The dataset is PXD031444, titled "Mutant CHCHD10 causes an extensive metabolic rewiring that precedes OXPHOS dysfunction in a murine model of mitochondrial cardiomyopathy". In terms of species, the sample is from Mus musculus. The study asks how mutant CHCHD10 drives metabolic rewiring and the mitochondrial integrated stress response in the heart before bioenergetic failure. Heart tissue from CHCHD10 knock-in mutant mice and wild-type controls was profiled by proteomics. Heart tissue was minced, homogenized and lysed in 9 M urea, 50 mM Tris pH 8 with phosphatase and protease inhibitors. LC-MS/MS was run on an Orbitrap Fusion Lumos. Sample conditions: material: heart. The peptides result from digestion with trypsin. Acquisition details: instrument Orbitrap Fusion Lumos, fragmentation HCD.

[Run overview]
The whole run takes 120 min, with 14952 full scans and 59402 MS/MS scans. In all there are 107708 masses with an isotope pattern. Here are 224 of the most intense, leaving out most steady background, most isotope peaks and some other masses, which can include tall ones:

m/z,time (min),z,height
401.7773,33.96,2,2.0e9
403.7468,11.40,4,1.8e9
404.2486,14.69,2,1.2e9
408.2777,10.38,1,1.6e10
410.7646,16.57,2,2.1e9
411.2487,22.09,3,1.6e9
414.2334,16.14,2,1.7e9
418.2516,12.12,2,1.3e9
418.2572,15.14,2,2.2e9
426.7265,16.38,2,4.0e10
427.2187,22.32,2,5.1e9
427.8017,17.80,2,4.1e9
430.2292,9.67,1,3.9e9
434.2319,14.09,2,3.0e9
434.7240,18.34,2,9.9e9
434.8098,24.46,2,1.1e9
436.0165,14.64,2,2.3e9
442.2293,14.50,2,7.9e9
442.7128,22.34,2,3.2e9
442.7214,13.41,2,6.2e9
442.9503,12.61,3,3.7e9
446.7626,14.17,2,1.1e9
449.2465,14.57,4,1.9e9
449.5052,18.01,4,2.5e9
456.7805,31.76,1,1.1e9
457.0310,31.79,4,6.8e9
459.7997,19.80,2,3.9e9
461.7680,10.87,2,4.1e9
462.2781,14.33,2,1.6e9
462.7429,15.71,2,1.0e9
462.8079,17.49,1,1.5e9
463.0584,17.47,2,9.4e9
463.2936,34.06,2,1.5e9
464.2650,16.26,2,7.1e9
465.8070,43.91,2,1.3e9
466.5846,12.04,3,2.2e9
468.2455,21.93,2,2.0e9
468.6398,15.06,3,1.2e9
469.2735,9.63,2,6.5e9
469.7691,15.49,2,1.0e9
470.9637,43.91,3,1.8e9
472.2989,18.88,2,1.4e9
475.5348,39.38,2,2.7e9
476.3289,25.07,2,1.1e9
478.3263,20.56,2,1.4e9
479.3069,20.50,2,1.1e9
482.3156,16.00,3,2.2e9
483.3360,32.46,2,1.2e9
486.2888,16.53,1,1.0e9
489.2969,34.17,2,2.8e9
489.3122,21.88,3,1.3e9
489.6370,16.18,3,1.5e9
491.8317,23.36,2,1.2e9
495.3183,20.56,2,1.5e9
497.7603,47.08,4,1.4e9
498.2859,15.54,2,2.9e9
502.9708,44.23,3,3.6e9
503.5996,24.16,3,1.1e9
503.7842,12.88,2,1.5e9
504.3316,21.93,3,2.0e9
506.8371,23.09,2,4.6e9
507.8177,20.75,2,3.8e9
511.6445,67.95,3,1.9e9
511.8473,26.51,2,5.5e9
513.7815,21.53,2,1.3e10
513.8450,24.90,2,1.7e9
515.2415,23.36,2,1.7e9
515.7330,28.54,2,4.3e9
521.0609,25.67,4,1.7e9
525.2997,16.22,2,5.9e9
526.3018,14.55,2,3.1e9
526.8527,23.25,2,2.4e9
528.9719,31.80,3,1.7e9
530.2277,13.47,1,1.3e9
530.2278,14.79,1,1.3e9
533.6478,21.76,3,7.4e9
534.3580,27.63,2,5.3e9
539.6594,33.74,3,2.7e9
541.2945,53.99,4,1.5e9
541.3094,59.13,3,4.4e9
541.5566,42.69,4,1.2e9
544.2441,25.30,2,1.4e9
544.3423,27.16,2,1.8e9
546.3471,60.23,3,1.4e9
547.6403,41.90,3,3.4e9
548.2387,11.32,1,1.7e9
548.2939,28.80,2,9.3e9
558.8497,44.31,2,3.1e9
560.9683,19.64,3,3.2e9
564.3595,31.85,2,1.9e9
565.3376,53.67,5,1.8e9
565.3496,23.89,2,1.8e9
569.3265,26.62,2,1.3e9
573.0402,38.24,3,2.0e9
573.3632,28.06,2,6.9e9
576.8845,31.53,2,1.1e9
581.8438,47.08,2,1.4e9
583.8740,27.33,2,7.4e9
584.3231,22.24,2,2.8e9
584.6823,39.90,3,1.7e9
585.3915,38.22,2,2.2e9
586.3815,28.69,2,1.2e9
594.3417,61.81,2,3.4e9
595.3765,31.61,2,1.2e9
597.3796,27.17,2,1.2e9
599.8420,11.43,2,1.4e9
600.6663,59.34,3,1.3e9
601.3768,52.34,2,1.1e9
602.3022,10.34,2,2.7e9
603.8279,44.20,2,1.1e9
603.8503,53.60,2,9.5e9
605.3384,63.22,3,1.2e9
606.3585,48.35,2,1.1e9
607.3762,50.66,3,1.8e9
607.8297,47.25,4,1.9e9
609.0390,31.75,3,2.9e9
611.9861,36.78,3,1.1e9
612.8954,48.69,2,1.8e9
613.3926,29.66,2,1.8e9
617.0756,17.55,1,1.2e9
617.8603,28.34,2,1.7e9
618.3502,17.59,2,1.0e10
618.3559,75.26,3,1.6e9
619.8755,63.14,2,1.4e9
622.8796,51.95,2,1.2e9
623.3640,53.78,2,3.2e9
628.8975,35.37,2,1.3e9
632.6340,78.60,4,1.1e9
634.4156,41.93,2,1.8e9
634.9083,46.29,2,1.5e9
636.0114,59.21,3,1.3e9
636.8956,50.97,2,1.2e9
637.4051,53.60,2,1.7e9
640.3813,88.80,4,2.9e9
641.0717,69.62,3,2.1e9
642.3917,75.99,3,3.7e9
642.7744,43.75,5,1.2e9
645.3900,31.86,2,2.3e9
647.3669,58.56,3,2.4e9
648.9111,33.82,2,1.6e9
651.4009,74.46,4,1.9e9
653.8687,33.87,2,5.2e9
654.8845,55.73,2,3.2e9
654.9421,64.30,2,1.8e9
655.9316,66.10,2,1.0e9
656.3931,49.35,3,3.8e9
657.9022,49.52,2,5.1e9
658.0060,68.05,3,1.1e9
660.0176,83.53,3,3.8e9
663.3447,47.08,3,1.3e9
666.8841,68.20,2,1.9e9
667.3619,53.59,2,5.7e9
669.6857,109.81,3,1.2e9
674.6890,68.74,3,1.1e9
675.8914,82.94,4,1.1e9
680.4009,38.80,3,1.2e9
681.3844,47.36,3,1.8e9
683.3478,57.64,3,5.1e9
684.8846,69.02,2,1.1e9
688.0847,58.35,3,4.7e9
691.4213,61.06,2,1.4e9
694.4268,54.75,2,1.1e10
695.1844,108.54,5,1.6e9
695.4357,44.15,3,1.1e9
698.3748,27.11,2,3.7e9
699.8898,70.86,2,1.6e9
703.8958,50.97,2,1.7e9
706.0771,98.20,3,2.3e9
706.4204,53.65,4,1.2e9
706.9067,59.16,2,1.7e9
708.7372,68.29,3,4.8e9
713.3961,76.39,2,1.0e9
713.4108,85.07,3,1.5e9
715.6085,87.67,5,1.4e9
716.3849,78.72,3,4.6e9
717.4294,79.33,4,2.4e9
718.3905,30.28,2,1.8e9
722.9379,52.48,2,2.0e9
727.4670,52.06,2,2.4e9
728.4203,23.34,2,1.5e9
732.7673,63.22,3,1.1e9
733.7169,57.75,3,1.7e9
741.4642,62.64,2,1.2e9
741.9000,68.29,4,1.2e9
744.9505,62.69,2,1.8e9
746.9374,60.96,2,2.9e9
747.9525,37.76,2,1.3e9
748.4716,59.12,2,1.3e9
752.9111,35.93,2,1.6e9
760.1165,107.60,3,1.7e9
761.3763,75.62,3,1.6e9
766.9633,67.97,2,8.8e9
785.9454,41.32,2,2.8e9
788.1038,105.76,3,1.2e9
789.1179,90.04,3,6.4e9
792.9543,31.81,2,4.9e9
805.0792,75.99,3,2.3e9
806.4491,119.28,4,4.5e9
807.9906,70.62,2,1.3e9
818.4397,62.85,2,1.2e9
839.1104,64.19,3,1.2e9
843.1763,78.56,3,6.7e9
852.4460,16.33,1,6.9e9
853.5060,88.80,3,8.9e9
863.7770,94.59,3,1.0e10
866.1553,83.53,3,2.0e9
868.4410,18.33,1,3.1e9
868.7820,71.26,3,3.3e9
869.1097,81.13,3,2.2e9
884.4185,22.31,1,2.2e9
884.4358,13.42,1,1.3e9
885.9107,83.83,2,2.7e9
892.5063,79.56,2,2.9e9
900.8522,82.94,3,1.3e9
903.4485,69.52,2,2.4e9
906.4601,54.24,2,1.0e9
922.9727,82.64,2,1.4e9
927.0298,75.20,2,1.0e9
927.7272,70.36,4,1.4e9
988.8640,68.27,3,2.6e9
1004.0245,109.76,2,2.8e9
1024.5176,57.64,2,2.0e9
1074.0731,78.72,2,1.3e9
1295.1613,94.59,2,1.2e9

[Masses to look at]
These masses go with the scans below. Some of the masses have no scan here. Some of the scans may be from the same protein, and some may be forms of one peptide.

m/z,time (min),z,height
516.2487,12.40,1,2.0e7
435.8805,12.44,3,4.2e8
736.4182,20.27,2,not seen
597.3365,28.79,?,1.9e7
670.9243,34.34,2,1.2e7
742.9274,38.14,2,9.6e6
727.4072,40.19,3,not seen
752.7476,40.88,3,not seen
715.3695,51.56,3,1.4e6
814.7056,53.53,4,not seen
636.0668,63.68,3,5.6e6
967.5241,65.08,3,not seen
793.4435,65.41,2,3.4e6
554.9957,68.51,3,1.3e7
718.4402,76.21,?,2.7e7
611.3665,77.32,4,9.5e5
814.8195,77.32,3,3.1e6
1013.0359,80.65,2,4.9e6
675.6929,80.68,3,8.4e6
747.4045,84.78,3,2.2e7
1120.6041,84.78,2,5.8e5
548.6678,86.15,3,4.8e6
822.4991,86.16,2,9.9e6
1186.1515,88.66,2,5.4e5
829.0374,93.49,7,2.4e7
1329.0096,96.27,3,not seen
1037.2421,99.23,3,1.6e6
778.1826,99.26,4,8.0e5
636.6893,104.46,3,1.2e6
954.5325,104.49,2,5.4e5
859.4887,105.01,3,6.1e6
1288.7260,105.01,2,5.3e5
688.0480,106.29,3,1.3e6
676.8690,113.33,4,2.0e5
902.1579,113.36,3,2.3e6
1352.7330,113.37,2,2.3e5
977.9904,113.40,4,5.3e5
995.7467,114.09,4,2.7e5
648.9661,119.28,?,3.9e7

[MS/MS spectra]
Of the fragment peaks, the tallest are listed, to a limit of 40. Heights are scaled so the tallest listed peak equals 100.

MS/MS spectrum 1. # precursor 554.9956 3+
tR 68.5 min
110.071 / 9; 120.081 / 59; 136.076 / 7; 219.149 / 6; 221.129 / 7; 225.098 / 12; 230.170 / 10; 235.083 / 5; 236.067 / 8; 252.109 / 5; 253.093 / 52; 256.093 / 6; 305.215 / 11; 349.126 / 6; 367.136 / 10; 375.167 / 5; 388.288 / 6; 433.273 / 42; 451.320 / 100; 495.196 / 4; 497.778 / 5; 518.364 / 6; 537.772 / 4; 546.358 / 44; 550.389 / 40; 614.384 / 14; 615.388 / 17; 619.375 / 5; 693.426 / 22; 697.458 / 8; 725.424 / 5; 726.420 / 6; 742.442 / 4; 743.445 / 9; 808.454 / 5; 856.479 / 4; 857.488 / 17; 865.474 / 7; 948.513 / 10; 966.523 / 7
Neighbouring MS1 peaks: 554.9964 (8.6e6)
Peptide candidates: unassigned

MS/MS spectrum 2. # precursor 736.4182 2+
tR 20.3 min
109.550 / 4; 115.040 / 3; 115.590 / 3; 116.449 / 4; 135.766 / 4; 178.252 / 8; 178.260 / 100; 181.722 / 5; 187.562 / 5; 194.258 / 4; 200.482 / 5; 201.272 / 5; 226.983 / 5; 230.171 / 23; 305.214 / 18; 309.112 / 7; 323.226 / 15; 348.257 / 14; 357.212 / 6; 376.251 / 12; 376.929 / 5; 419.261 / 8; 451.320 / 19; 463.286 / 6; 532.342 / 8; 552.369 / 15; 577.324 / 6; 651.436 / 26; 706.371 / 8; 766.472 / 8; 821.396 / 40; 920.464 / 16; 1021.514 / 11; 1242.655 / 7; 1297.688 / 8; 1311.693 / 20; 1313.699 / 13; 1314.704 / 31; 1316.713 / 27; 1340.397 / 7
Peptide candidates:
- [TMTpro]-ASNEDVTK[TMTpro] (confidence 0.99)
From: PC4 and SFRS1-interacting protein (Psip1, Q99JF8)
Fragment ions:
y1: 451.320
y2: 552.369
y3: 651.436
y4: 766.472
b1: 376.251
b2: 463.286
b3: 577.324
b4: 706.371
b5: 821.396
b6: 920.464
b7: 1021.514
a1: 348.257
tag ion: 305.214

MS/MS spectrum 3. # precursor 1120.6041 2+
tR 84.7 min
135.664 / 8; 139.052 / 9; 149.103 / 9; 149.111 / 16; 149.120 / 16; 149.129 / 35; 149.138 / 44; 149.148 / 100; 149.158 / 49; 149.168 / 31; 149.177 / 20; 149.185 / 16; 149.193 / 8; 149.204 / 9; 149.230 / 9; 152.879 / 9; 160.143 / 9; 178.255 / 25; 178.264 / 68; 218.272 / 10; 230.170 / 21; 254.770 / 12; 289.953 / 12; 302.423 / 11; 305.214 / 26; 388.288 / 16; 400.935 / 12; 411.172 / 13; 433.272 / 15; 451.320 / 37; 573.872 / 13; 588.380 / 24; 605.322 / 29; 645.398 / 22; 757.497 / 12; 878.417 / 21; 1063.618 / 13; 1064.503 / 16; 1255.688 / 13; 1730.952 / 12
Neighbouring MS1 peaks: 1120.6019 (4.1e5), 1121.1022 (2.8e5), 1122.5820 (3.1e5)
Peptide candidates:
- [TMTpro]-QGDTGDWIGTFLGHK[TMTpro] (confidence 0.99)
From: Serine-threonine kinase receptor-associated protein (Strap, Q9Z1Z2)
Fragment ions:
y1: 451.320
y2: 588.380
y3: 645.398
y7: 1063.618
b1: 433.272
b3: 605.322
b6: 878.417
b7: 1064.503
tag ion: 305.214

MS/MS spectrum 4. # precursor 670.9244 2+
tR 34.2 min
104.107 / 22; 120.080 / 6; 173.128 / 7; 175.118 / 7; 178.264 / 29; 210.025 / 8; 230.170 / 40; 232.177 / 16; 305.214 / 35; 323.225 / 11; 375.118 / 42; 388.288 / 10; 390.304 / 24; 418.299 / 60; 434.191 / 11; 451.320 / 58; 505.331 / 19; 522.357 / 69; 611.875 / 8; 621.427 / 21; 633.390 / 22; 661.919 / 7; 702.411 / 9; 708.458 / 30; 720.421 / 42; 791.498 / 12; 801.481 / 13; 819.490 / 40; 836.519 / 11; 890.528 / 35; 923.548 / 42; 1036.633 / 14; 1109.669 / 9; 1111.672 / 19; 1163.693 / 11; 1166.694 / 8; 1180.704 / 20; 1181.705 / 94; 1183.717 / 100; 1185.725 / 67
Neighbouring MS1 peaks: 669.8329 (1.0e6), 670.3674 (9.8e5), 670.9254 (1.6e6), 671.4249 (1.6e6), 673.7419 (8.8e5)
Peptide candidates:
- [TMTpro]-LSTNVAK[TMTpro] (confidence 0.75)
From: a variant or close relative of Alkaline phosphatase, tissue-nonspecific isozyme (Alpl, P09242), if the peptide is right
Fragment ions:
y1: 451.320
y2: 522.357
y3: 621.427
y5: 836.519
y6: 923.548
b1: 418.299
b2: 505.331
b4: 720.421
b5: 819.490
b6: 890.528
b4-H2O: 702.411
b5-H2O: 801.481
a1: 390.304
a5: 791.498
precursor-H2O^2: 661.919
tag ion: 305.214

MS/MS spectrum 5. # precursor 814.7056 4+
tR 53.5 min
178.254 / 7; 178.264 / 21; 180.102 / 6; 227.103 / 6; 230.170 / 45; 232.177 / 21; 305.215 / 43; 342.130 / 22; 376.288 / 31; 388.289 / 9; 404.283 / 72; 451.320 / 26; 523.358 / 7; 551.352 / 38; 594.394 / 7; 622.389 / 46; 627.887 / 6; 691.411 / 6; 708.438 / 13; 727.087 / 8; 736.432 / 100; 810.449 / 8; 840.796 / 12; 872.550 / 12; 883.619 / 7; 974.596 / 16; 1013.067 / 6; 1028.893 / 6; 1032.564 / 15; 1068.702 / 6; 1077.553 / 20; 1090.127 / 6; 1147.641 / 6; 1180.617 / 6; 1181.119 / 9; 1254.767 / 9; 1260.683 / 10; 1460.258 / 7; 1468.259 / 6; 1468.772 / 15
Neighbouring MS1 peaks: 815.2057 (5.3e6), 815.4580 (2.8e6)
Peptide candidates:
- [TMTpro]-VFANPEDC[Carbamidomethyl]AGFGK[TMTpro]GENAK[TMTpro]K[TMTpro] (confidence 0.99)
From: Microsomal glutathione S-transferase 1 (Mgst1, Q91VS7)
Fragment ions:
y1: 451.320
y2: 883.619
y4: 1068.702
y6: 1254.767
y6^2: 627.887
y8^2: 872.550
y10^2: 974.596
y12^2: 1090.127
y12^3: 727.087
y13^2: 1147.641
y15^2: 1260.683
y15^3: 840.796
b1: 404.283
b2: 551.352
b3: 622.389
b4: 736.432
b7: 1077.553
a1: 376.288
a2: 523.358
a3: 594.394
a4: 708.438
precursor-NH3^4: 810.449
internal PE: 227.103
internal PED: 342.130
tag ion: 305.215

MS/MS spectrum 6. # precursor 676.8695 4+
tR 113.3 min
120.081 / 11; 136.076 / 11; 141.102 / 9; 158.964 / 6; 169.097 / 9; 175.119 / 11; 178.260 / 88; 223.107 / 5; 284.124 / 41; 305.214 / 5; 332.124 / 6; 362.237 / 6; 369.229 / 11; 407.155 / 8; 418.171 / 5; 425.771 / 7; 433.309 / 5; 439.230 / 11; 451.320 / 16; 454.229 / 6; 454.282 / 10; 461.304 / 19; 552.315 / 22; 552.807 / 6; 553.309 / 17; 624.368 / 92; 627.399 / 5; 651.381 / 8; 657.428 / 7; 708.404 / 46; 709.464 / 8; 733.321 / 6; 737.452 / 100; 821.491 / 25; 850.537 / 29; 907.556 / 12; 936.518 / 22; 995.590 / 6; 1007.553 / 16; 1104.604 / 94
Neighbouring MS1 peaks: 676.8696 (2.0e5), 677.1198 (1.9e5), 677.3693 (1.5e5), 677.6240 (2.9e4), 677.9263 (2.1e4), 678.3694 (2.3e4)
Peptide candidates:
- [TMTpro]-GVYIIGSSGFDSIPADLGVLYTR (confidence 0.99)
From: Saccharopine dehydrogenase-like oxidoreductase (Sccpdh, Q8R127)
Fragment ions:
y1: 175.119
y3: 439.230
y4: 552.315
y5: 651.381
y6: 708.404
y7: 821.491
y8: 936.518
y9: 1007.553
y10: 1104.604
y10^2: 552.807
b1: 362.237
b2: 461.304
b3: 624.368
b4: 737.452
b5: 850.537
b6: 907.556
a2: 433.309
internal PA-CO: 141.102
internal PA: 169.097
internal PAD: 284.124
internal SGFD: 407.155
internal PADLG: 454.229
immonium F: 120.081
immonium Y: 136.076
tag ion: 305.214

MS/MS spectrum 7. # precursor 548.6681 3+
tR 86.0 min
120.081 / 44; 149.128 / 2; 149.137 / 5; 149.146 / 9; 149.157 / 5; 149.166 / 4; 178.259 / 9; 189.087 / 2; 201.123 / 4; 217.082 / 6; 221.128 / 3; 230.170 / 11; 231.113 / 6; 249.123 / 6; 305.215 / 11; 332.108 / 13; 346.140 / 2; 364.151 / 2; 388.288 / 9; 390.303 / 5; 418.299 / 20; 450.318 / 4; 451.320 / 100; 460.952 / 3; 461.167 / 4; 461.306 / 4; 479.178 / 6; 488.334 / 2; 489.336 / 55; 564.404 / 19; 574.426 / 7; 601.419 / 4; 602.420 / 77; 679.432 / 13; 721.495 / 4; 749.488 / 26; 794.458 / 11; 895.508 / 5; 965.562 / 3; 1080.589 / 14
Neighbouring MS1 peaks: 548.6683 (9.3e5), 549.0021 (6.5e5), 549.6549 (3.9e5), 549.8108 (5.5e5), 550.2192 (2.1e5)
Peptide candidates:
- [TMTpro]-LAIFTDDIK[TMTpro] (confidence 0.99)
From: Syntaxin-1B (Stx1b, P61264)
Fragment ions:
y1: 451.320
y2: 564.404
y3: 679.432
y4: 794.458
y5: 895.508
b1: 418.299
b2: 489.336
b3: 602.420
b4: 749.488
b6: 965.562
b7: 1080.589
a1: 390.303
a3: 574.426
a4: 721.495
internal TD-CO: 189.087
internal TD: 217.082
internal FT-CO: 221.128
internal FT-H2O: 231.113
internal FT: 249.123
internal TDD: 332.108
internal FTD-H2O: 346.140
internal FTD: 364.151
internal FTDD: 479.178
immonium F: 120.081
tag ion: 305.215

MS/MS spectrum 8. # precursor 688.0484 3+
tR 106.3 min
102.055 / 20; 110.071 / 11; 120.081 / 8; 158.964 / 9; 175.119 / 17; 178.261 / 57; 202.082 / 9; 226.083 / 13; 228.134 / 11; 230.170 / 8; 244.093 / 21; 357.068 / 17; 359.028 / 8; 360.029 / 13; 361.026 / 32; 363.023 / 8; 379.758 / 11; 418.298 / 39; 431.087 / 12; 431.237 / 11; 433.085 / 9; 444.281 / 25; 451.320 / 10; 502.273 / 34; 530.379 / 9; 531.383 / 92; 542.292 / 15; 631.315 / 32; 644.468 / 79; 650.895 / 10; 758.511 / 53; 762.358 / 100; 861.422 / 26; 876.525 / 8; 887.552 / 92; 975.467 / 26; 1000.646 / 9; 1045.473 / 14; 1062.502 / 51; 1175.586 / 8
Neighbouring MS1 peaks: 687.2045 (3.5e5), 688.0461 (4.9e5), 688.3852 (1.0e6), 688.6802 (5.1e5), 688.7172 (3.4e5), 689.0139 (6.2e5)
Peptide candidates:
- [TMTpro]-LIINELSNVMEANAAR (confidence 0.99)
From: Importin-9 (Ipo9, Q91YE6)
Fragment ions:
y1: 175.119
y4: 431.237
y5: 502.273
y6: 631.315
y7: 762.358
y8: 861.422
y9: 975.467
y10: 1062.502
y11: 1175.586
b1: 418.298
b2: 531.383
b3: 644.468
b4: 758.511
b5: 887.552
b6: 1000.646
y10-NH3: 1045.473
internal SN: 202.082
internal NE-H2O: 226.083
internal IN: 228.134
internal NE: 244.093
immonium E: 102.055

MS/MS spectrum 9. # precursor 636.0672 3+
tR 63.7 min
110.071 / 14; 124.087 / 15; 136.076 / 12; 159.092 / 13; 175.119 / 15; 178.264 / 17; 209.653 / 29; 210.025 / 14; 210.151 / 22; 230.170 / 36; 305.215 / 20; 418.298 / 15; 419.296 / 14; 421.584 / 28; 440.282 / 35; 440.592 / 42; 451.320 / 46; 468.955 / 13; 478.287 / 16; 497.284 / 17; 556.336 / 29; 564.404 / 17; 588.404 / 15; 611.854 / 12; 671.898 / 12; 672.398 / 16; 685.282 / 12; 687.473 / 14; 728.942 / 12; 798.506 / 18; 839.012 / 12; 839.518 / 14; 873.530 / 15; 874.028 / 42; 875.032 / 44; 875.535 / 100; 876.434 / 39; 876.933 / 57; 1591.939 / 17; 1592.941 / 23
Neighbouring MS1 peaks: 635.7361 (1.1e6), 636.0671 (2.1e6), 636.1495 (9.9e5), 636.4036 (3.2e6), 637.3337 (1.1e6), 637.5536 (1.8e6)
Peptide candidates:
- [TMTpro]-EK[TMTpro]LESFIK[TMTpro] (confidence 0.90)
From: Protein-L-isoaspartate O-methyltransferase domain-containing protein 1 (Pcmtd1, P59913)
Fragment ions:
y1: 451.320
y2: 564.404
y4: 798.506
b6^2: 671.898
tag ion: 305.215
b6^2+i: 672.398

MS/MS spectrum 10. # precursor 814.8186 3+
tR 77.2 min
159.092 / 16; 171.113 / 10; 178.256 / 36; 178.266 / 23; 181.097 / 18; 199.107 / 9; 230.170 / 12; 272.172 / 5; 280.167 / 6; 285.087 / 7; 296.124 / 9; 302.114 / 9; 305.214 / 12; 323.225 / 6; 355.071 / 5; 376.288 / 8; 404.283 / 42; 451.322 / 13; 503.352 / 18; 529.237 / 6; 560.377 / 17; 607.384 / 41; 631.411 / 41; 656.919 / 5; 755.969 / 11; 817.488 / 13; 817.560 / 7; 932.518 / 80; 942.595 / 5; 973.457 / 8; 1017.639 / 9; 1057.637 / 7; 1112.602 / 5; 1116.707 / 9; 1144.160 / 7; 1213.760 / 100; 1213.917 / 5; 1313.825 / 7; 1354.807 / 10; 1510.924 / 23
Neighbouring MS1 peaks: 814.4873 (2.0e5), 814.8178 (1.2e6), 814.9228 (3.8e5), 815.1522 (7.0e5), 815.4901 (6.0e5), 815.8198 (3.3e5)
Peptide candidates:
- [TMTpro]-VVGAWDPTVPVAEIK[TMTpro]PR (confidence 0.99)
From: Glutathione peroxidase 7 (Gpx7, Q99LJ6)
Fragment ions:
y2: 272.172
y4: 817.560
y6: 1017.639
y7: 1116.707
y8: 1213.760
y8^2: 607.384
y9^2: 656.919
y11: 1510.924
y11^2: 755.969
b1: 404.283
b2: 503.352
b3: 560.377
b4: 631.411
b5: 817.488
b6: 932.518
b8-H2O: 1112.602
a1: 376.288
internal VA: 171.113
internal PT-H2O: 181.097
internal PT: 199.107
internal WD: 302.114
internal PVAEIK[TMTpro]: 942.595
immonium W: 159.092
tag ion: 305.214

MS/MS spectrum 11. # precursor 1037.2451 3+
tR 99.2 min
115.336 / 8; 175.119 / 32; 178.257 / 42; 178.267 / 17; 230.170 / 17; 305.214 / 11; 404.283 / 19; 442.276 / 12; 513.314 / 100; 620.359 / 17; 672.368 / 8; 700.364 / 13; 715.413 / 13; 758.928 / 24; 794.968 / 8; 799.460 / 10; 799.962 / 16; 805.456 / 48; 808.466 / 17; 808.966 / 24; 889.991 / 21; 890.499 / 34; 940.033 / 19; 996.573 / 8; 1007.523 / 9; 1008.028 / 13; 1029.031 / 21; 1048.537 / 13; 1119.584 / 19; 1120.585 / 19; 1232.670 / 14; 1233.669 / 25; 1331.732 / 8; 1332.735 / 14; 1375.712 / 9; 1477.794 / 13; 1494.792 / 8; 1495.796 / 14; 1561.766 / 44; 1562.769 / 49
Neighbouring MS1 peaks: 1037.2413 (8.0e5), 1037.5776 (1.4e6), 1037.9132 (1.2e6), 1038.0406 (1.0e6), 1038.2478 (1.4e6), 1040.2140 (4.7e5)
Peptide candidates:
- [TMTpro]-VTDK[TMTpro]FTESVYVLANEPSVALYR (confidence 0.99)
From: BLOC-1-related complex subunit 8 (Borcs8, Q9D6Y4)
Fragment ions:
y1: 175.119
y7: 805.456
y9: 1048.537
y10: 1119.584
y11: 1232.670
y12: 1331.732
y13: 1494.792
b1: 404.283
b3: 620.359
b7^2: 715.413
b8^2: 758.928
b9^2: 808.466
b10^2: 889.991
b9-H2O^2: 799.460
tag ion: 305.214
b9-H2O^2+i: 799.962
b9^2+i: 808.966
b10^2+i: 890.499
y10+i: 1120.585
y13+i: 1495.796

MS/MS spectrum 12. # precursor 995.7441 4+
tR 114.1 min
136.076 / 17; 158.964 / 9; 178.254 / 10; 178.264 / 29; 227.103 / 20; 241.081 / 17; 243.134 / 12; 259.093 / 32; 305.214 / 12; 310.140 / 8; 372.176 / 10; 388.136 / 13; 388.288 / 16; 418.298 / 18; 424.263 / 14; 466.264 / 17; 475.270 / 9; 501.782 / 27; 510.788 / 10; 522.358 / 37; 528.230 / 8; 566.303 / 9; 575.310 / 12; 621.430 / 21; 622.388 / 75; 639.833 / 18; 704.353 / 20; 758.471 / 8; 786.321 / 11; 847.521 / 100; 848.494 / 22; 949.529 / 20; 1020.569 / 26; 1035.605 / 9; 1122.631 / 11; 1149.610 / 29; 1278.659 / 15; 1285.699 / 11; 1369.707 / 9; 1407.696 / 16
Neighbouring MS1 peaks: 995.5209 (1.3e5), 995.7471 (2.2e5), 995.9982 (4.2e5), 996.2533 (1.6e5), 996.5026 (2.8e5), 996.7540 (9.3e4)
Peptide candidates:
- [TMTpro]-IGFPETAEEELEEIASENSDSIYSSTPEVK[TMTpro]A (confidence 0.90)
From: Serine-threonine kinase receptor-associated protein (Strap, Q9Z1Z2)
Fragment ions:
y2: 522.358
y3: 621.430
y5: 847.521
y5^2: 424.263
y7: 1035.605
y8: 1122.631
y9: 1285.699
b1: 418.298
b3: 622.388
b6: 949.529
b7: 1020.569
b8: 1149.610
b9: 1278.659
b10: 1407.696
internal PE: 227.103
internal EE-H2O: 241.081
internal EL: 243.134
internal EE: 259.093
internal EEL: 372.176
internal EEE: 388.136
internal PETAE: 528.230
internal PEVK[TMTpro]: 758.471
immonium Y: 136.076
tag ion: 305.214

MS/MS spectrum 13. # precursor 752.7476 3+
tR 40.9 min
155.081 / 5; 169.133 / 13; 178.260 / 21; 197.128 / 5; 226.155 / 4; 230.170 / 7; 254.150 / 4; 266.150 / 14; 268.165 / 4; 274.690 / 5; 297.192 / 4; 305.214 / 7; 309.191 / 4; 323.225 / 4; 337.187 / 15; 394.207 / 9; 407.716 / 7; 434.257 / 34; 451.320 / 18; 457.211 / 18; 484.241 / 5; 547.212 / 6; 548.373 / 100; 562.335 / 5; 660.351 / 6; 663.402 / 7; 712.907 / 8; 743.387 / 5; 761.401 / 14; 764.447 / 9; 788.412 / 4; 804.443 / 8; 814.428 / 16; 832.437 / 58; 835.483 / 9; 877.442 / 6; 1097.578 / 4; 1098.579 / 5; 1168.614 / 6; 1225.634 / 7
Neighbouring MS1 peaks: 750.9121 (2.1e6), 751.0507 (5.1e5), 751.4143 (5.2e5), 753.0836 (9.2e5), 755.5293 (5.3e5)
Peptide candidates:
- [TMTpro]-EPETAPPAAGPVATDPK[TMTpro] (confidence 0.90)
From: UPF0235 protein C15orf40 homolog (Q9CRC3)
Fragment ions:
y1: 451.320
y2: 548.373
y2^2: 274.690
y3: 663.402
y4: 764.447
y5: 835.483
y12^2: 712.907
b1: 434.257
b3: 660.351
b4: 761.401
b5: 832.437
b8: 1097.578
b9: 1168.614
b10: 1225.634
b4-H2O: 743.387
b5-H2O: 814.428
a5: 804.443
internal GP: 155.081
internal PV-CO: 169.133
internal PV: 197.128
internal GPV: 254.150
internal APP: 266.150
internal PVA: 268.165
internal APPA: 337.187
internal PPAAG: 394.207
internal PVATD: 484.241
tag ion: 305.214
b8+i: 1098.579

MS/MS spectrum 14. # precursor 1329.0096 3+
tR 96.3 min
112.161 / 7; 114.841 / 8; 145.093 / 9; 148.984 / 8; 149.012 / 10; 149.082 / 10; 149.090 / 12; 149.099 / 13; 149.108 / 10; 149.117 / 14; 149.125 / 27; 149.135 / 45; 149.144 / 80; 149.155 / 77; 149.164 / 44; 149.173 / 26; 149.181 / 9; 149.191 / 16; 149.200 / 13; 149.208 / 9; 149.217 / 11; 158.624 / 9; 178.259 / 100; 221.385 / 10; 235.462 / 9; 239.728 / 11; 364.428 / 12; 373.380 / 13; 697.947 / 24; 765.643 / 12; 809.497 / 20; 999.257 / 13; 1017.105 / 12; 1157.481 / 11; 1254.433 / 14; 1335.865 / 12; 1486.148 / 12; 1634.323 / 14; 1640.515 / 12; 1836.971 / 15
Peptide candidates: no confident match

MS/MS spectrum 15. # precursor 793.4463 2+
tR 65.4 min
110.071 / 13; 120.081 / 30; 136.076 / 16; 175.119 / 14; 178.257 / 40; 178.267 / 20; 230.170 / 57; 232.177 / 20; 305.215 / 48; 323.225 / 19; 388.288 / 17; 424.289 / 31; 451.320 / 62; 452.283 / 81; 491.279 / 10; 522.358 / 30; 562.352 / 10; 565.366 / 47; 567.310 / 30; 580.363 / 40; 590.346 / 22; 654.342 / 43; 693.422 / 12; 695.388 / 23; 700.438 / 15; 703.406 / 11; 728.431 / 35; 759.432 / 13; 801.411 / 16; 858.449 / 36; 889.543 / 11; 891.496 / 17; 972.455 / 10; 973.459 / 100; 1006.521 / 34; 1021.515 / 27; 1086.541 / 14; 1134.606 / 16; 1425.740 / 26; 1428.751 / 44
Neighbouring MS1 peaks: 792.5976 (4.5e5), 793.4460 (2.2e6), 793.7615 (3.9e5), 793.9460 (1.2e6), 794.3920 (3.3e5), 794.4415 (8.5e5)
Peptide candidates:
- [TMTpro]-FLYYDEK[TMTpro] (confidence 0.99)
From: Hypoxia-inducible factor 1-alpha inhibitor (Hif1an, Q8BLR9)
Fragment ions:
y1: 451.320
y2: 580.363
y3: 695.388
y4: 858.449
y5: 1021.515
y6: 1134.606
b1: 452.283
b2: 565.366
b3: 728.431
b4: 891.496
b5: 1006.521
y2-H2O: 562.352
a1: 424.289
a3: 700.438
immonium F: 120.081
immonium Y: 136.076
tag ion: 305.215

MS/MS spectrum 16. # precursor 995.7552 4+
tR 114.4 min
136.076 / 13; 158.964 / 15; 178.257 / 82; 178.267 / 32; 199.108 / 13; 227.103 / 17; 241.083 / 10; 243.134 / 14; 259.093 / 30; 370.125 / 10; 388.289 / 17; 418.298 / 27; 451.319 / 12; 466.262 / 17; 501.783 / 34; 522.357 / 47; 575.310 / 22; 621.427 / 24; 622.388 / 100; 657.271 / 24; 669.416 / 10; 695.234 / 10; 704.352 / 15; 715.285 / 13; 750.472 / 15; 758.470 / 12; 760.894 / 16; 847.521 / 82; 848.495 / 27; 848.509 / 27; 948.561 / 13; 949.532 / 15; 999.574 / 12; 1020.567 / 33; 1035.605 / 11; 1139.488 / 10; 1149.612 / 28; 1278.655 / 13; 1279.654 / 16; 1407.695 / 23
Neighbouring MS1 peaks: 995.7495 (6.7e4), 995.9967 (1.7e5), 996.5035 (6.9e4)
The same precursor as scan 12 and at about the same time. Shared peaks include scan 12's b7, b8, b9, b10, y2, y3, y5 and y7.
Peptide candidates:
- [TMTpro]-IGFPETAEEELEEIASENSDSIYSSTPEVK[TMTpro]A (confidence 0.90)
From: Serine-threonine kinase receptor-associated protein (Strap, Q9Z1Z2)
Fragment ions:
y2: 522.357
y3: 621.427
y4: 750.472
y5: 847.521
y6: 948.561
y7: 1035.605
b1: 418.298
b3: 622.388
b6: 949.532
b7: 1020.567
b8: 1149.612
b9: 1278.655
b10: 1407.695
internal TP: 199.108
internal PE: 227.103
internal EE-H2O: 241.083
internal EL: 243.134
internal EE: 259.093
internal PETAEE: 657.271
internal PEVK[TMTpro]: 758.470
immonium Y: 136.076
b9+i: 1279.654

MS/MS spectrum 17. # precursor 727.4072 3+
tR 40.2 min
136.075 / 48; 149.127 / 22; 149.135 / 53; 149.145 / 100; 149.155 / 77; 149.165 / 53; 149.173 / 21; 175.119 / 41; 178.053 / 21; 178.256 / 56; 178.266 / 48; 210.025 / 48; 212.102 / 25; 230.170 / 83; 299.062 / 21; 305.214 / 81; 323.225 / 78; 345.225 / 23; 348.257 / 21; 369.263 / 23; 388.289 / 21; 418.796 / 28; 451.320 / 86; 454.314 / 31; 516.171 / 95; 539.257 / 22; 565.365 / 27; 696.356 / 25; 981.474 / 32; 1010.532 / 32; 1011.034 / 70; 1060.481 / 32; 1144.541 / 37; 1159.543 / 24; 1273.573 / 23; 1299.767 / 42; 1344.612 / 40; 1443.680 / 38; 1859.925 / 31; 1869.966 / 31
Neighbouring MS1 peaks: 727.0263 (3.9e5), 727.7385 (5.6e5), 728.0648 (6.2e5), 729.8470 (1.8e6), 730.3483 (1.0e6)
Peptide candidates:
- [TMTpro]-K[TMTpro]VAEYGGNTLGYGSR (confidence 0.99)
From: HECT domain E3 ubiquitin protein ligase 4 (Hectd4, E9Q2E4)
Fragment ions:
y1: 175.119
y5: 539.257
y10: 981.474
y11: 1144.541
y12: 1273.573
y13: 1344.612
y14: 1443.680
b1^2: 369.263
b2^2: 418.796
b3^2: 454.314
immonium Y: 136.075
tag ion: 305.214

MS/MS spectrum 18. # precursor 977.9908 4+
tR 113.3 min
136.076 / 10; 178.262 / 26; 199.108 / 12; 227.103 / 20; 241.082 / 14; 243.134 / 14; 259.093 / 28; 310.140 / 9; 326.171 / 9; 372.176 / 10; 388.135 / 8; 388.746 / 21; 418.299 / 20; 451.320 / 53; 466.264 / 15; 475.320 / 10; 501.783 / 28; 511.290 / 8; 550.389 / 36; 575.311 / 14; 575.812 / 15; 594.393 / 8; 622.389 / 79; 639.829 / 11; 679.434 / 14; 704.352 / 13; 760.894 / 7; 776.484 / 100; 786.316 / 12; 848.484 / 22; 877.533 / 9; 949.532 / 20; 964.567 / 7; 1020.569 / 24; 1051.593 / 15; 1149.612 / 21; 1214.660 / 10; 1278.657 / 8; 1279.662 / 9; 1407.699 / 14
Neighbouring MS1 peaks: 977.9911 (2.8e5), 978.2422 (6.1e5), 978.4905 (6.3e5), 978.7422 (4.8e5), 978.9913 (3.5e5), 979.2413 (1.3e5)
Compared with scan 12, the neutral mass is about 71.01 Da lighter. Shared peaks include that scan's b1, b3, b6, b7, b8, b9 and b10. Moved by the same mass: that scan's y9 to 1214.660 (y8 here).
Peptide candidates:
- [TMTpro]-IGFPETAEEELEEIASENSDSIYSSTPEVK[TMTpro] (confidence 0.99)
From: Serine-threonine kinase receptor-associated protein (Strap, Q9Z1Z2)
Fragment ions:
y1: 451.320
y2: 550.389
y3: 679.434
y4: 776.484
y4^2: 388.746
y5: 877.533
y6: 964.567
y7: 1051.593
y8: 1214.660
b1: 418.299
b2: 475.320
b3: 622.389
b5: 848.484
b6: 949.532
b7: 1020.569
b8: 1149.612
b9: 1278.657
b10: 1407.699
a3: 594.393
internal TP: 199.108
internal PE: 227.103
internal EE-H2O: 241.082
internal EL: 243.134
internal EE: 259.093
internal PEV: 326.171
internal EEL: 372.176
internal EEE: 388.135
immonium Y: 136.076
b9+i: 1279.662

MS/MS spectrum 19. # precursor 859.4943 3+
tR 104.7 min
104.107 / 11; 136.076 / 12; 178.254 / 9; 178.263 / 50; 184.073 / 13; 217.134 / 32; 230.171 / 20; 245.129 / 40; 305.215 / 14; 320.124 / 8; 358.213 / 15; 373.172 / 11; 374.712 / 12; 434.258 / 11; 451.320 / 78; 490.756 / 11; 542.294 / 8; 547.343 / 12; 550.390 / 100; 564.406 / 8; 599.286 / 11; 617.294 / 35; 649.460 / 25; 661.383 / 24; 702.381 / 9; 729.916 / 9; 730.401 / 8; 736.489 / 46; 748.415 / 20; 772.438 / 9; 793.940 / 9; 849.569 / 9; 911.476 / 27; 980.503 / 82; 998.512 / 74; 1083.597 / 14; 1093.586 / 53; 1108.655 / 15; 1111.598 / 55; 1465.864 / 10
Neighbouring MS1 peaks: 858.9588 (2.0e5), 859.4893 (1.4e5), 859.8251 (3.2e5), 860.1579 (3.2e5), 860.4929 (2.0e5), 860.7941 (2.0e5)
Peptide candidates:
- [TMTpro]-ELNSYSIPFLGSDISVVK[TMTpro] (confidence 0.90)
From: Saccharopine dehydrogenase-like oxidoreductase (Sccpdh, Q8R127)
Fragment ions:
y1: 451.320
y2: 550.390
y3: 649.460
y4: 736.489
y5: 849.569
y8: 1108.655
y11: 1465.864
b1: 434.258
b2: 547.343
b3: 661.383
b4: 748.415
b5: 911.476
b6: 998.512
b7: 1111.598
b4-H2O: 730.401
b6-H2O: 980.503
b7-H2O: 1093.586
a7: 1083.597
internal PF-CO: 217.134
internal PF: 245.129
internal IPF: 358.213
internal LGSD: 373.172
internal PFLGSD: 617.294
immonium Y: 136.076
tag ion: 305.215

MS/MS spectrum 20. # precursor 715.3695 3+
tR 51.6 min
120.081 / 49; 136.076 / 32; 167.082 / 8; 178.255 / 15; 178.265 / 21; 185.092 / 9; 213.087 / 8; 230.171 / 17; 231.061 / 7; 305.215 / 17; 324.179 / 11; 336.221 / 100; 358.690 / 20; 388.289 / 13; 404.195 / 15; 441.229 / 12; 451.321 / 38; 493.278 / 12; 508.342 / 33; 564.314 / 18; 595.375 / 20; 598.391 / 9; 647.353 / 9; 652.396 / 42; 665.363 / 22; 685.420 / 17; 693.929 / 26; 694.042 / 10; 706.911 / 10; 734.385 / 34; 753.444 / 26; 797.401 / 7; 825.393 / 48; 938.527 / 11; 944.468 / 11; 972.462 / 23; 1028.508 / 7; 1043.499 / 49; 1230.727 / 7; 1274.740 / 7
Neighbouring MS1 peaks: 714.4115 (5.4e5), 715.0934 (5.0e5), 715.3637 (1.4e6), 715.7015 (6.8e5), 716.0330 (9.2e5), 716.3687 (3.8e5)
Peptide candidates:
- [TMTpro]-GMATC[Carbamidomethyl]FAYGQTGSGK[TMTpro] (confidence 0.90)
From: Kinesin-like protein KIF2A (Kif2a, P28740) (or a close relative)
Fragment ions:
y1: 451.321
y2: 508.342
y3: 595.375
y4: 652.396
y5: 753.444
y7: 938.527
b2: 493.278
b3: 564.314
b4: 665.363
b5: 825.393
b6: 972.462
b7: 1043.499
b4-H2O: 647.353
a5: 797.401
a6: 944.468
immonium F: 120.081
immonium Y: 136.076
tag ion: 305.215

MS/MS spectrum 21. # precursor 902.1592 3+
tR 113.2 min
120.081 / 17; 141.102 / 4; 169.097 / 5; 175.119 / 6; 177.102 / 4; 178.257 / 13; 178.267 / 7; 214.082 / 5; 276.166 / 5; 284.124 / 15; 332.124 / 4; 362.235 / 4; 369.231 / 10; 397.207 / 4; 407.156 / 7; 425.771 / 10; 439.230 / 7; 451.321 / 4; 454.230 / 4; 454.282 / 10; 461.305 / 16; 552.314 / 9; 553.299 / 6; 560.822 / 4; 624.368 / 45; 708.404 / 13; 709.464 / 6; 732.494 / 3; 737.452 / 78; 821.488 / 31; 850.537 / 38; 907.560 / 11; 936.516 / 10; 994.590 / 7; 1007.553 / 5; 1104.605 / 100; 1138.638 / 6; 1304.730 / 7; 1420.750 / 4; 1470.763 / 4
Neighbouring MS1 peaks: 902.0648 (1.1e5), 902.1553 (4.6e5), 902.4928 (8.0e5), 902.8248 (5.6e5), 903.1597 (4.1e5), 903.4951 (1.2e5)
The same neutral mass as scan 6, in a different charge state and at about the same time. The peaks in common include that scan's y1, y3, y4, y6, y7, y8, y9 and y10.
Peptide candidates:
- [TMTpro]-GVYIIGSSGFDSIPADLGVLYTR (confidence 0.99)
From: Saccharopine dehydrogenase-like oxidoreductase (Sccpdh, Q8R127)
Fragment ions:
y1: 175.119
y2: 276.166
y3: 439.230
y4: 552.314
y6: 708.404
y7: 821.488
y8: 936.516
y9: 1007.553
y10: 1104.605
y12: 1304.730
b1: 362.235
b2: 461.305
b3: 624.368
b4: 737.452
b5: 850.537
b6: 907.560
b7: 994.590
b9: 1138.638
internal PA-CO: 141.102
internal PA: 169.097
internal PAD: 284.124
internal IPAD: 397.207
internal SGFD: 407.156
internal PADLG: 454.230
internal PADLGV: 553.299
immonium F: 120.081

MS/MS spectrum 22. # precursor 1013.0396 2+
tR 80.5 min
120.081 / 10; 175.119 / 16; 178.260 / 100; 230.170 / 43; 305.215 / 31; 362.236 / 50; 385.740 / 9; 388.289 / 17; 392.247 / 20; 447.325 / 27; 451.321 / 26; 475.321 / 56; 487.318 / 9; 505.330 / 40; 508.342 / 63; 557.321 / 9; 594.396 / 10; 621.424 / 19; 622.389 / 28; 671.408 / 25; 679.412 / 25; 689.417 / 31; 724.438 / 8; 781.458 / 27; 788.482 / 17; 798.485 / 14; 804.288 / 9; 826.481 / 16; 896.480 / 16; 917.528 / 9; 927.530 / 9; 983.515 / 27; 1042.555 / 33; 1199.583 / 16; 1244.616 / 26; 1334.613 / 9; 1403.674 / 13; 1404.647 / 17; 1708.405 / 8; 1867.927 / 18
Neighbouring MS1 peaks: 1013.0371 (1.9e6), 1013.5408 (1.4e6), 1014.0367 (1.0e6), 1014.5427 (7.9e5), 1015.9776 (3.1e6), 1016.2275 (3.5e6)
Peptide candidates:
- [TMTpro]-GIFGFTDSDC[Carbamidomethyl]IGK[TMTpro] (confidence 0.99)
From: Tryptophan--tRNA ligase, cytoplasmic (Wars1, P32921)
Fragment ions:
y1: 451.321
y2: 508.342
y3: 621.424
y4: 781.458
y5: 896.480
y6: 983.515
y8: 1199.583
y10: 1403.674
b1: 362.236
b2: 475.321
b3: 622.389
b4: 679.412
b5: 826.481
b6: 927.530
b7: 1042.555
b9: 1244.616
b10: 1404.647
a2: 447.325
a3: 594.396
a5: 798.485
immonium F: 120.081
tag ion: 305.215

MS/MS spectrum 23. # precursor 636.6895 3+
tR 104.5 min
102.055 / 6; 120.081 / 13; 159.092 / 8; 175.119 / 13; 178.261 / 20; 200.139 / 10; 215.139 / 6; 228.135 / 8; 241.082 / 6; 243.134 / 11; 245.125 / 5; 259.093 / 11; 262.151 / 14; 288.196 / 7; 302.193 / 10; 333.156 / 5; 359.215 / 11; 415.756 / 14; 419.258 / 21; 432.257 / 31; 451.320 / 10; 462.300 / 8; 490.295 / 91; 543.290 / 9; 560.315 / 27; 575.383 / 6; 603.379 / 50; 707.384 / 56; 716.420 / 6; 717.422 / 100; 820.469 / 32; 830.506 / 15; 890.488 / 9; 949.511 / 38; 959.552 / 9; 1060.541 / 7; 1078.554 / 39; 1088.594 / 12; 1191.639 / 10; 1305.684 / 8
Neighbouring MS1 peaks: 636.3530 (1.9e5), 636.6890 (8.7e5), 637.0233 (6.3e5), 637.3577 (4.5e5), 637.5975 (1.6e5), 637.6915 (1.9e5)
Peptide candidates:
- [TMTpro]-NAINIEELFQGISR (confidence 0.99)
From: Ras-related protein Rab-31 (Rab31, Q921E2)
Fragment ions:
y1: 175.119
y2: 262.151
y4: 432.257
y5: 560.315
y6: 707.384
y7: 820.469
y8: 949.511
y9: 1078.554
y10: 1191.639
y11: 1305.684
b1: 419.258
b2: 490.295
b3: 603.379
b4: 717.422
b5: 830.506
b6: 959.552
b7: 1088.594
y2-NH3: 245.125
y5-NH3: 543.290
y9-H2O: 1060.541
a2: 462.300
a3: 575.383
internal IN-CO: 200.139
internal IE-CO: 215.139
internal IN: 228.135
internal EE-H2O: 241.082
internal IE: 243.134
internal EE: 259.093
internal FQG: 333.156
immonium E: 102.055
immonium F: 120.081

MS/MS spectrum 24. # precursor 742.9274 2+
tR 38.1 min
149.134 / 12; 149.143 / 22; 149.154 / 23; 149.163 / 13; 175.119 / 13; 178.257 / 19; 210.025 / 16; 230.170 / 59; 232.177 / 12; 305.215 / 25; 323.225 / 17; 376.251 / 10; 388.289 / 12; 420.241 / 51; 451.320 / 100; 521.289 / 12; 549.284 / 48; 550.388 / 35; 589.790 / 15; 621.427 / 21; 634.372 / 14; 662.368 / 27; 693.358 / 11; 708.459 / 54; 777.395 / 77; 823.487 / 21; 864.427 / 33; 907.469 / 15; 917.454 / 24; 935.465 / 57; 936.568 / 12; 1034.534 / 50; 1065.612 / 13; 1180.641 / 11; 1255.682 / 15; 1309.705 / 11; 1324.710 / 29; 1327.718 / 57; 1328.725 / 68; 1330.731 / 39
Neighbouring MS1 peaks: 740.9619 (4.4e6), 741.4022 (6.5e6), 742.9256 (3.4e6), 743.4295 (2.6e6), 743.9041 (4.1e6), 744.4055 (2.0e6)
Peptide candidates:
- [TMTpro]-DEIDSAVK[TMTpro] (confidence 0.99)
From: Tryptophan--tRNA ligase, cytoplasmic (Wars1, P32921)
Fragment ions:
y1: 451.320
y2: 550.388
y3: 621.427
y4: 708.459
y5: 823.487
y6: 936.568
y7: 1065.612
b1: 420.241
b2: 549.284
b3: 662.368
b4: 777.395
b5: 864.427
b6: 935.465
b7: 1034.534
b6-H2O: 917.454
a2: 521.289
a3: 634.372
a6: 907.469
tag ion: 305.215

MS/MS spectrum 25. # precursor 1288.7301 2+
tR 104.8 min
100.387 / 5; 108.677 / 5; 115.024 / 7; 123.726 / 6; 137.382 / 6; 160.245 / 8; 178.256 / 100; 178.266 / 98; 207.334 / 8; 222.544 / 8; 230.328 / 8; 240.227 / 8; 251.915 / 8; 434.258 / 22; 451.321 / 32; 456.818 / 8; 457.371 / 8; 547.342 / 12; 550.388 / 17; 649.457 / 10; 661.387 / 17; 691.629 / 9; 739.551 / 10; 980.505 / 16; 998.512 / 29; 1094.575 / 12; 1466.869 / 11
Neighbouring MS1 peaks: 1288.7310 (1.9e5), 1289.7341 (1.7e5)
The same neutral mass as scan 19, in a different charge state and at about the same time. Recurring here: that scan's b1, b2, b3, b6, y1, y2 and y3.
Peptide candidates:
- [TMTpro]-ELNSYSIPFLGSDISVVK[TMTpro] (confidence 0.90)
From: Saccharopine dehydrogenase-like oxidoreductase (Sccpdh, Q8R127)
Fragment ions:
y1: 451.321
y2: 550.388
y3: 649.457
b1: 434.258
b2: 547.342
b3: 661.387
b6: 998.512
b6-H2O: 980.505
b7-NH3: 1094.575

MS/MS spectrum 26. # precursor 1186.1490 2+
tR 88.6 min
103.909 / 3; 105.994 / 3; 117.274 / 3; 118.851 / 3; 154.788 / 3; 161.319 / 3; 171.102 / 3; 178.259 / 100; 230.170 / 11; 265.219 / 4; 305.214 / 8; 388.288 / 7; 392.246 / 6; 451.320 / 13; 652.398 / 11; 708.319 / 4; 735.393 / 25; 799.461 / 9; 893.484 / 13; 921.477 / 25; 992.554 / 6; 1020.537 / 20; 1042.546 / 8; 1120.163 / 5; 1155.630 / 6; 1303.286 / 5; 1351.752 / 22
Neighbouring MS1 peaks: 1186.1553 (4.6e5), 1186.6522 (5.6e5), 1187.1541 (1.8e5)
Peptide candidates:
- [TMTpro]-SGTGQWVPVLQDFSNK[TMTpro] (confidence 0.99)
From: T-cell immunomodulatory protein (Itfg1, Q99KW9)
Fragment ions:
y1: 451.320
y3: 652.398
y4: 799.461
y6: 1042.546
y7: 1155.630
y9: 1351.752
b1: 392.246
b5: 735.393
b6: 921.477
b7: 1020.537
a6: 893.484
tag ion: 305.214

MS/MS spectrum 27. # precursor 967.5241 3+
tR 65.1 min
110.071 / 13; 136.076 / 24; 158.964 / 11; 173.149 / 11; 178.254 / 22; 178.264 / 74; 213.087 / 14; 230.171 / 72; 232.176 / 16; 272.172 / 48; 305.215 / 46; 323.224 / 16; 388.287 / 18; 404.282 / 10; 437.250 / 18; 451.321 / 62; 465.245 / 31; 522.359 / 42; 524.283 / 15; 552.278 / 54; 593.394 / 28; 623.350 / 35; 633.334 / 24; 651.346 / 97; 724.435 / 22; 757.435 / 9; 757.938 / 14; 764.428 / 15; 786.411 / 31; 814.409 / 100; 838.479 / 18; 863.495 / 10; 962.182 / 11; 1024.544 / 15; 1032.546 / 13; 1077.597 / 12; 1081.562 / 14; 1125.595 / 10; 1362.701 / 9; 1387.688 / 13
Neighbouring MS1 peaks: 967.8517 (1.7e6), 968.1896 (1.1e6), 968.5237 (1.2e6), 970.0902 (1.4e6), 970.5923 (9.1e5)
Peptide candidates:
- [TMTpro]-C[Carbamidomethyl]SVYPLTFDK[TMTpro]NENMAAK[TMTpro] (confidence 0.99)
From: Guanine nucleotide-binding protein subunit beta-5 (Gnb5, P62881)
Fragment ions:
y1: 451.321
y2: 522.359
y3: 593.394
y4: 724.435
y5: 838.479
y7: 1081.562
y8^2: 757.435
b1: 465.245
b2: 552.278
b3: 651.346
b4: 814.409
b6: 1024.544
b7: 1125.595
b9: 1387.688
b3-H2O: 633.334
a1: 437.250
a2: 524.283
a3: 623.350
a4: 786.411
immonium Y: 136.076
tag ion: 305.215
y8^2+i: 757.938

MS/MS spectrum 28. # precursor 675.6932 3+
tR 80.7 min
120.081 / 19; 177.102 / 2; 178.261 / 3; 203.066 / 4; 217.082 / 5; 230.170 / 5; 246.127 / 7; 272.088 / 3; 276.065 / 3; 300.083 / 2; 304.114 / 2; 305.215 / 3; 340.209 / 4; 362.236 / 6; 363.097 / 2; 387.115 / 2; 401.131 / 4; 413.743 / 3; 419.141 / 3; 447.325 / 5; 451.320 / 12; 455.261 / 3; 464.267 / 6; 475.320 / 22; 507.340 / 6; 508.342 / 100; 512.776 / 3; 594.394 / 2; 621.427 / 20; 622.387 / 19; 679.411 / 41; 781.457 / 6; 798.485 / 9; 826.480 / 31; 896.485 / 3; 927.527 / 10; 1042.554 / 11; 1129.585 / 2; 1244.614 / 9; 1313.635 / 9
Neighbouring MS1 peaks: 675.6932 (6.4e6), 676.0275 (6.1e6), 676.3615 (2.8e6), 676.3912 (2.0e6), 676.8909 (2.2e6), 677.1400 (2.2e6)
The same neutral mass as scan 22, at another charge and at about the same time. The peaks in common include that scan's b6, b7, b9, y1, y2, y3, y4 and y5.
Peptide candidates:
- [TMTpro]-GIFGFTDSDC[Carbamidomethyl]IGK[TMTpro] (confidence 0.99)
From: Tryptophan--tRNA ligase, cytoplasmic (Wars1, P32921)
Fragment ions:
y1: 451.320
y2: 508.342
y3: 621.427
y4: 781.457
y5: 896.485
b1: 362.236
b2: 475.320
b3: 622.387
b4: 679.411
b5: 826.480
b6: 927.527
b7: 1042.554
b8: 1129.585
b9: 1244.614
a2: 447.325
a3: 594.394
a5: 798.485
internal DS: 203.066
internal TD: 217.082
internal DC[Carbamidomethyl]: 276.065
internal TDS: 304.114
internal SDC[Carbamidomethyl]: 363.097
internal TDSD: 419.141
immonium F: 120.081
tag ion: 305.215

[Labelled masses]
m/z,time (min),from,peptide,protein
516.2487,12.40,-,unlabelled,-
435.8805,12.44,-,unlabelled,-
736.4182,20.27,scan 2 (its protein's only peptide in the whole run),[TMTpro]-ASNEDVTK[TMTpro],Psip1 (rests on one peptide)
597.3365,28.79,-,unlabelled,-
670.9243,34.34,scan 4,[TMTpro]-LSTNVAK[TMTpro] (uncertain),"a variant or close relative of Alpl, if the peptide is right"
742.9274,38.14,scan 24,[TMTpro]-DEIDSAVK[TMTpro],Wars1
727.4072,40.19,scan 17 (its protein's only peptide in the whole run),[TMTpro]-K[TMTpro]VAEYGGNTLGYGSR,Hectd4 (rests on one peptide)
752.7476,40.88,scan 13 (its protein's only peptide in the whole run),[TMTpro]-EPETAPPAAGPVATDPK[TMTpro],UPF0235 protein C15orf40 homolog (Q9CRC3) (rests on one peptide)
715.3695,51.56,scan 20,[TMTpro]-GMATC[Carbamidomethyl]FAYGQTGSGK[TMTpro],Kif2a (or a close relative)
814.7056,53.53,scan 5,[TMTpro]-VFANPEDC[Carbamidomethyl]AGFGK[TMTpro]GENAK[TMTpro]K[TMTpro],Mgst1
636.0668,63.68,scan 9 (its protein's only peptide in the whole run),[TMTpro]-EK[TMTpro]LESFIK[TMTpro],Pcmtd1 (rests on one peptide)
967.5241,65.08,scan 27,[TMTpro]-C[Carbamidomethyl]SVYPLTFDK[TMTpro]NENMAAK[TMTpro],Gnb5
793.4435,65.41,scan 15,[TMTpro]-FLYYDEK[TMTpro],Hif1an
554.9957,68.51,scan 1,unlabelled,-
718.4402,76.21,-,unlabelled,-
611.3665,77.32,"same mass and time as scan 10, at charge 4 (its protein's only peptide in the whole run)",[TMTpro]-VVGAWDPTVPVAEIK[TMTpro]PR,Gpx7 (rests on one peptide)
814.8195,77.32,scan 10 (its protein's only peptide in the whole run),[TMTpro]-VVGAWDPTVPVAEIK[TMTpro]PR,Gpx7 (rests on one peptide)
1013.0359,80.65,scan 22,[TMTpro]-GIFGFTDSDC[Carbamidomethyl]IGK[TMTpro],Wars1
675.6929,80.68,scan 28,[TMTpro]-GIFGFTDSDC[Carbamidomethyl]IGK[TMTpro],Wars1
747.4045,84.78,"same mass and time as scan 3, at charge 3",[TMTpro]-QGDTGDWIGTFLGHK[TMTpro],Strap
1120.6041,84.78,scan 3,[TMTpro]-QGDTGDWIGTFLGHK[TMTpro],Strap
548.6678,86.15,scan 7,[TMTpro]-LAIFTDDIK[TMTpro],Stx1b
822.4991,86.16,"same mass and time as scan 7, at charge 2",[TMTpro]-LAIFTDDIK[TMTpro],Stx1b
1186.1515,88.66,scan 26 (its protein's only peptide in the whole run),[TMTpro]-SGTGQWVPVLQDFSNK[TMTpro],Itfg1 (rests on one peptide)
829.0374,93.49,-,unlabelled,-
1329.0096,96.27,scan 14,unlabelled,-
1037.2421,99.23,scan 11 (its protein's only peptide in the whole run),[TMTpro]-VTDK[TMTpro]FTESVYVLANEPSVALYR,Borcs8 (rests on one peptide)
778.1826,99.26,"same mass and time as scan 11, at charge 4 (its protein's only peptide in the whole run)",[TMTpro]-VTDK[TMTpro]FTESVYVLANEPSVALYR,Borcs8 (rests on one peptide)
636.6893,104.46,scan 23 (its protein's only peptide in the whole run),[TMTpro]-NAINIEELFQGISR,Rab31 (rests on one peptide)
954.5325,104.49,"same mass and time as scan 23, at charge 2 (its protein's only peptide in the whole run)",[TMTpro]-NAINIEELFQGISR,Rab31 (rests on one peptide)
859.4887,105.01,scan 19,[TMTpro]-ELNSYSIPFLGSDISVVK[TMTpro],Sccpdh
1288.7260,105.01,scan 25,[TMTpro]-ELNSYSIPFLGSDISVVK[TMTpro],Sccpdh
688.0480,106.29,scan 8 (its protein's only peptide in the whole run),[TMTpro]-LIINELSNVMEANAAR,Ipo9 (rests on one peptide)
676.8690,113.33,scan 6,[TMTpro]-GVYIIGSSGFDSIPADLGVLYTR,Sccpdh
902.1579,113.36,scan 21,[TMTpro]-GVYIIGSSGFDSIPADLGVLYTR,Sccpdh
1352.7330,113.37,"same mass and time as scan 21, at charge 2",[TMTpro]-GVYIIGSSGFDSIPADLGVLYTR,Sccpdh
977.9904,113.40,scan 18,[TMTpro]-IGFPETAEEELEEIASENSDSIYSSTPEVK[TMTpro],Strap
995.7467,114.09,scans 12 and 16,[TMTpro]-IGFPETAEEELEEIASENSDSIYSSTPEVK[TMTpro]A,Strap
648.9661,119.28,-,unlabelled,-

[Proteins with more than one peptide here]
- Scans 3, 12, 16 and 18: 3 peptides of Serine-threonine kinase receptor-associated protein (Strap, Q9Z1Z2). These scans cover residues 45-59 and 320-350 of its 350 residues.
- Scans 6, 19, 21 and 25: 2 peptides of Saccharopine dehydrogenase-like oxidoreductase (Sccpdh, Q8R127). These scans cover residues 145-167 and 240-257 of its 429 residues.
- Scans 22, 24 and 28: 2 peptides of Tryptophan--tRNA ligase, cytoplasmic (Wars1, P32921). These scans cover residues 38-45 and 269-281 of its 481 residues.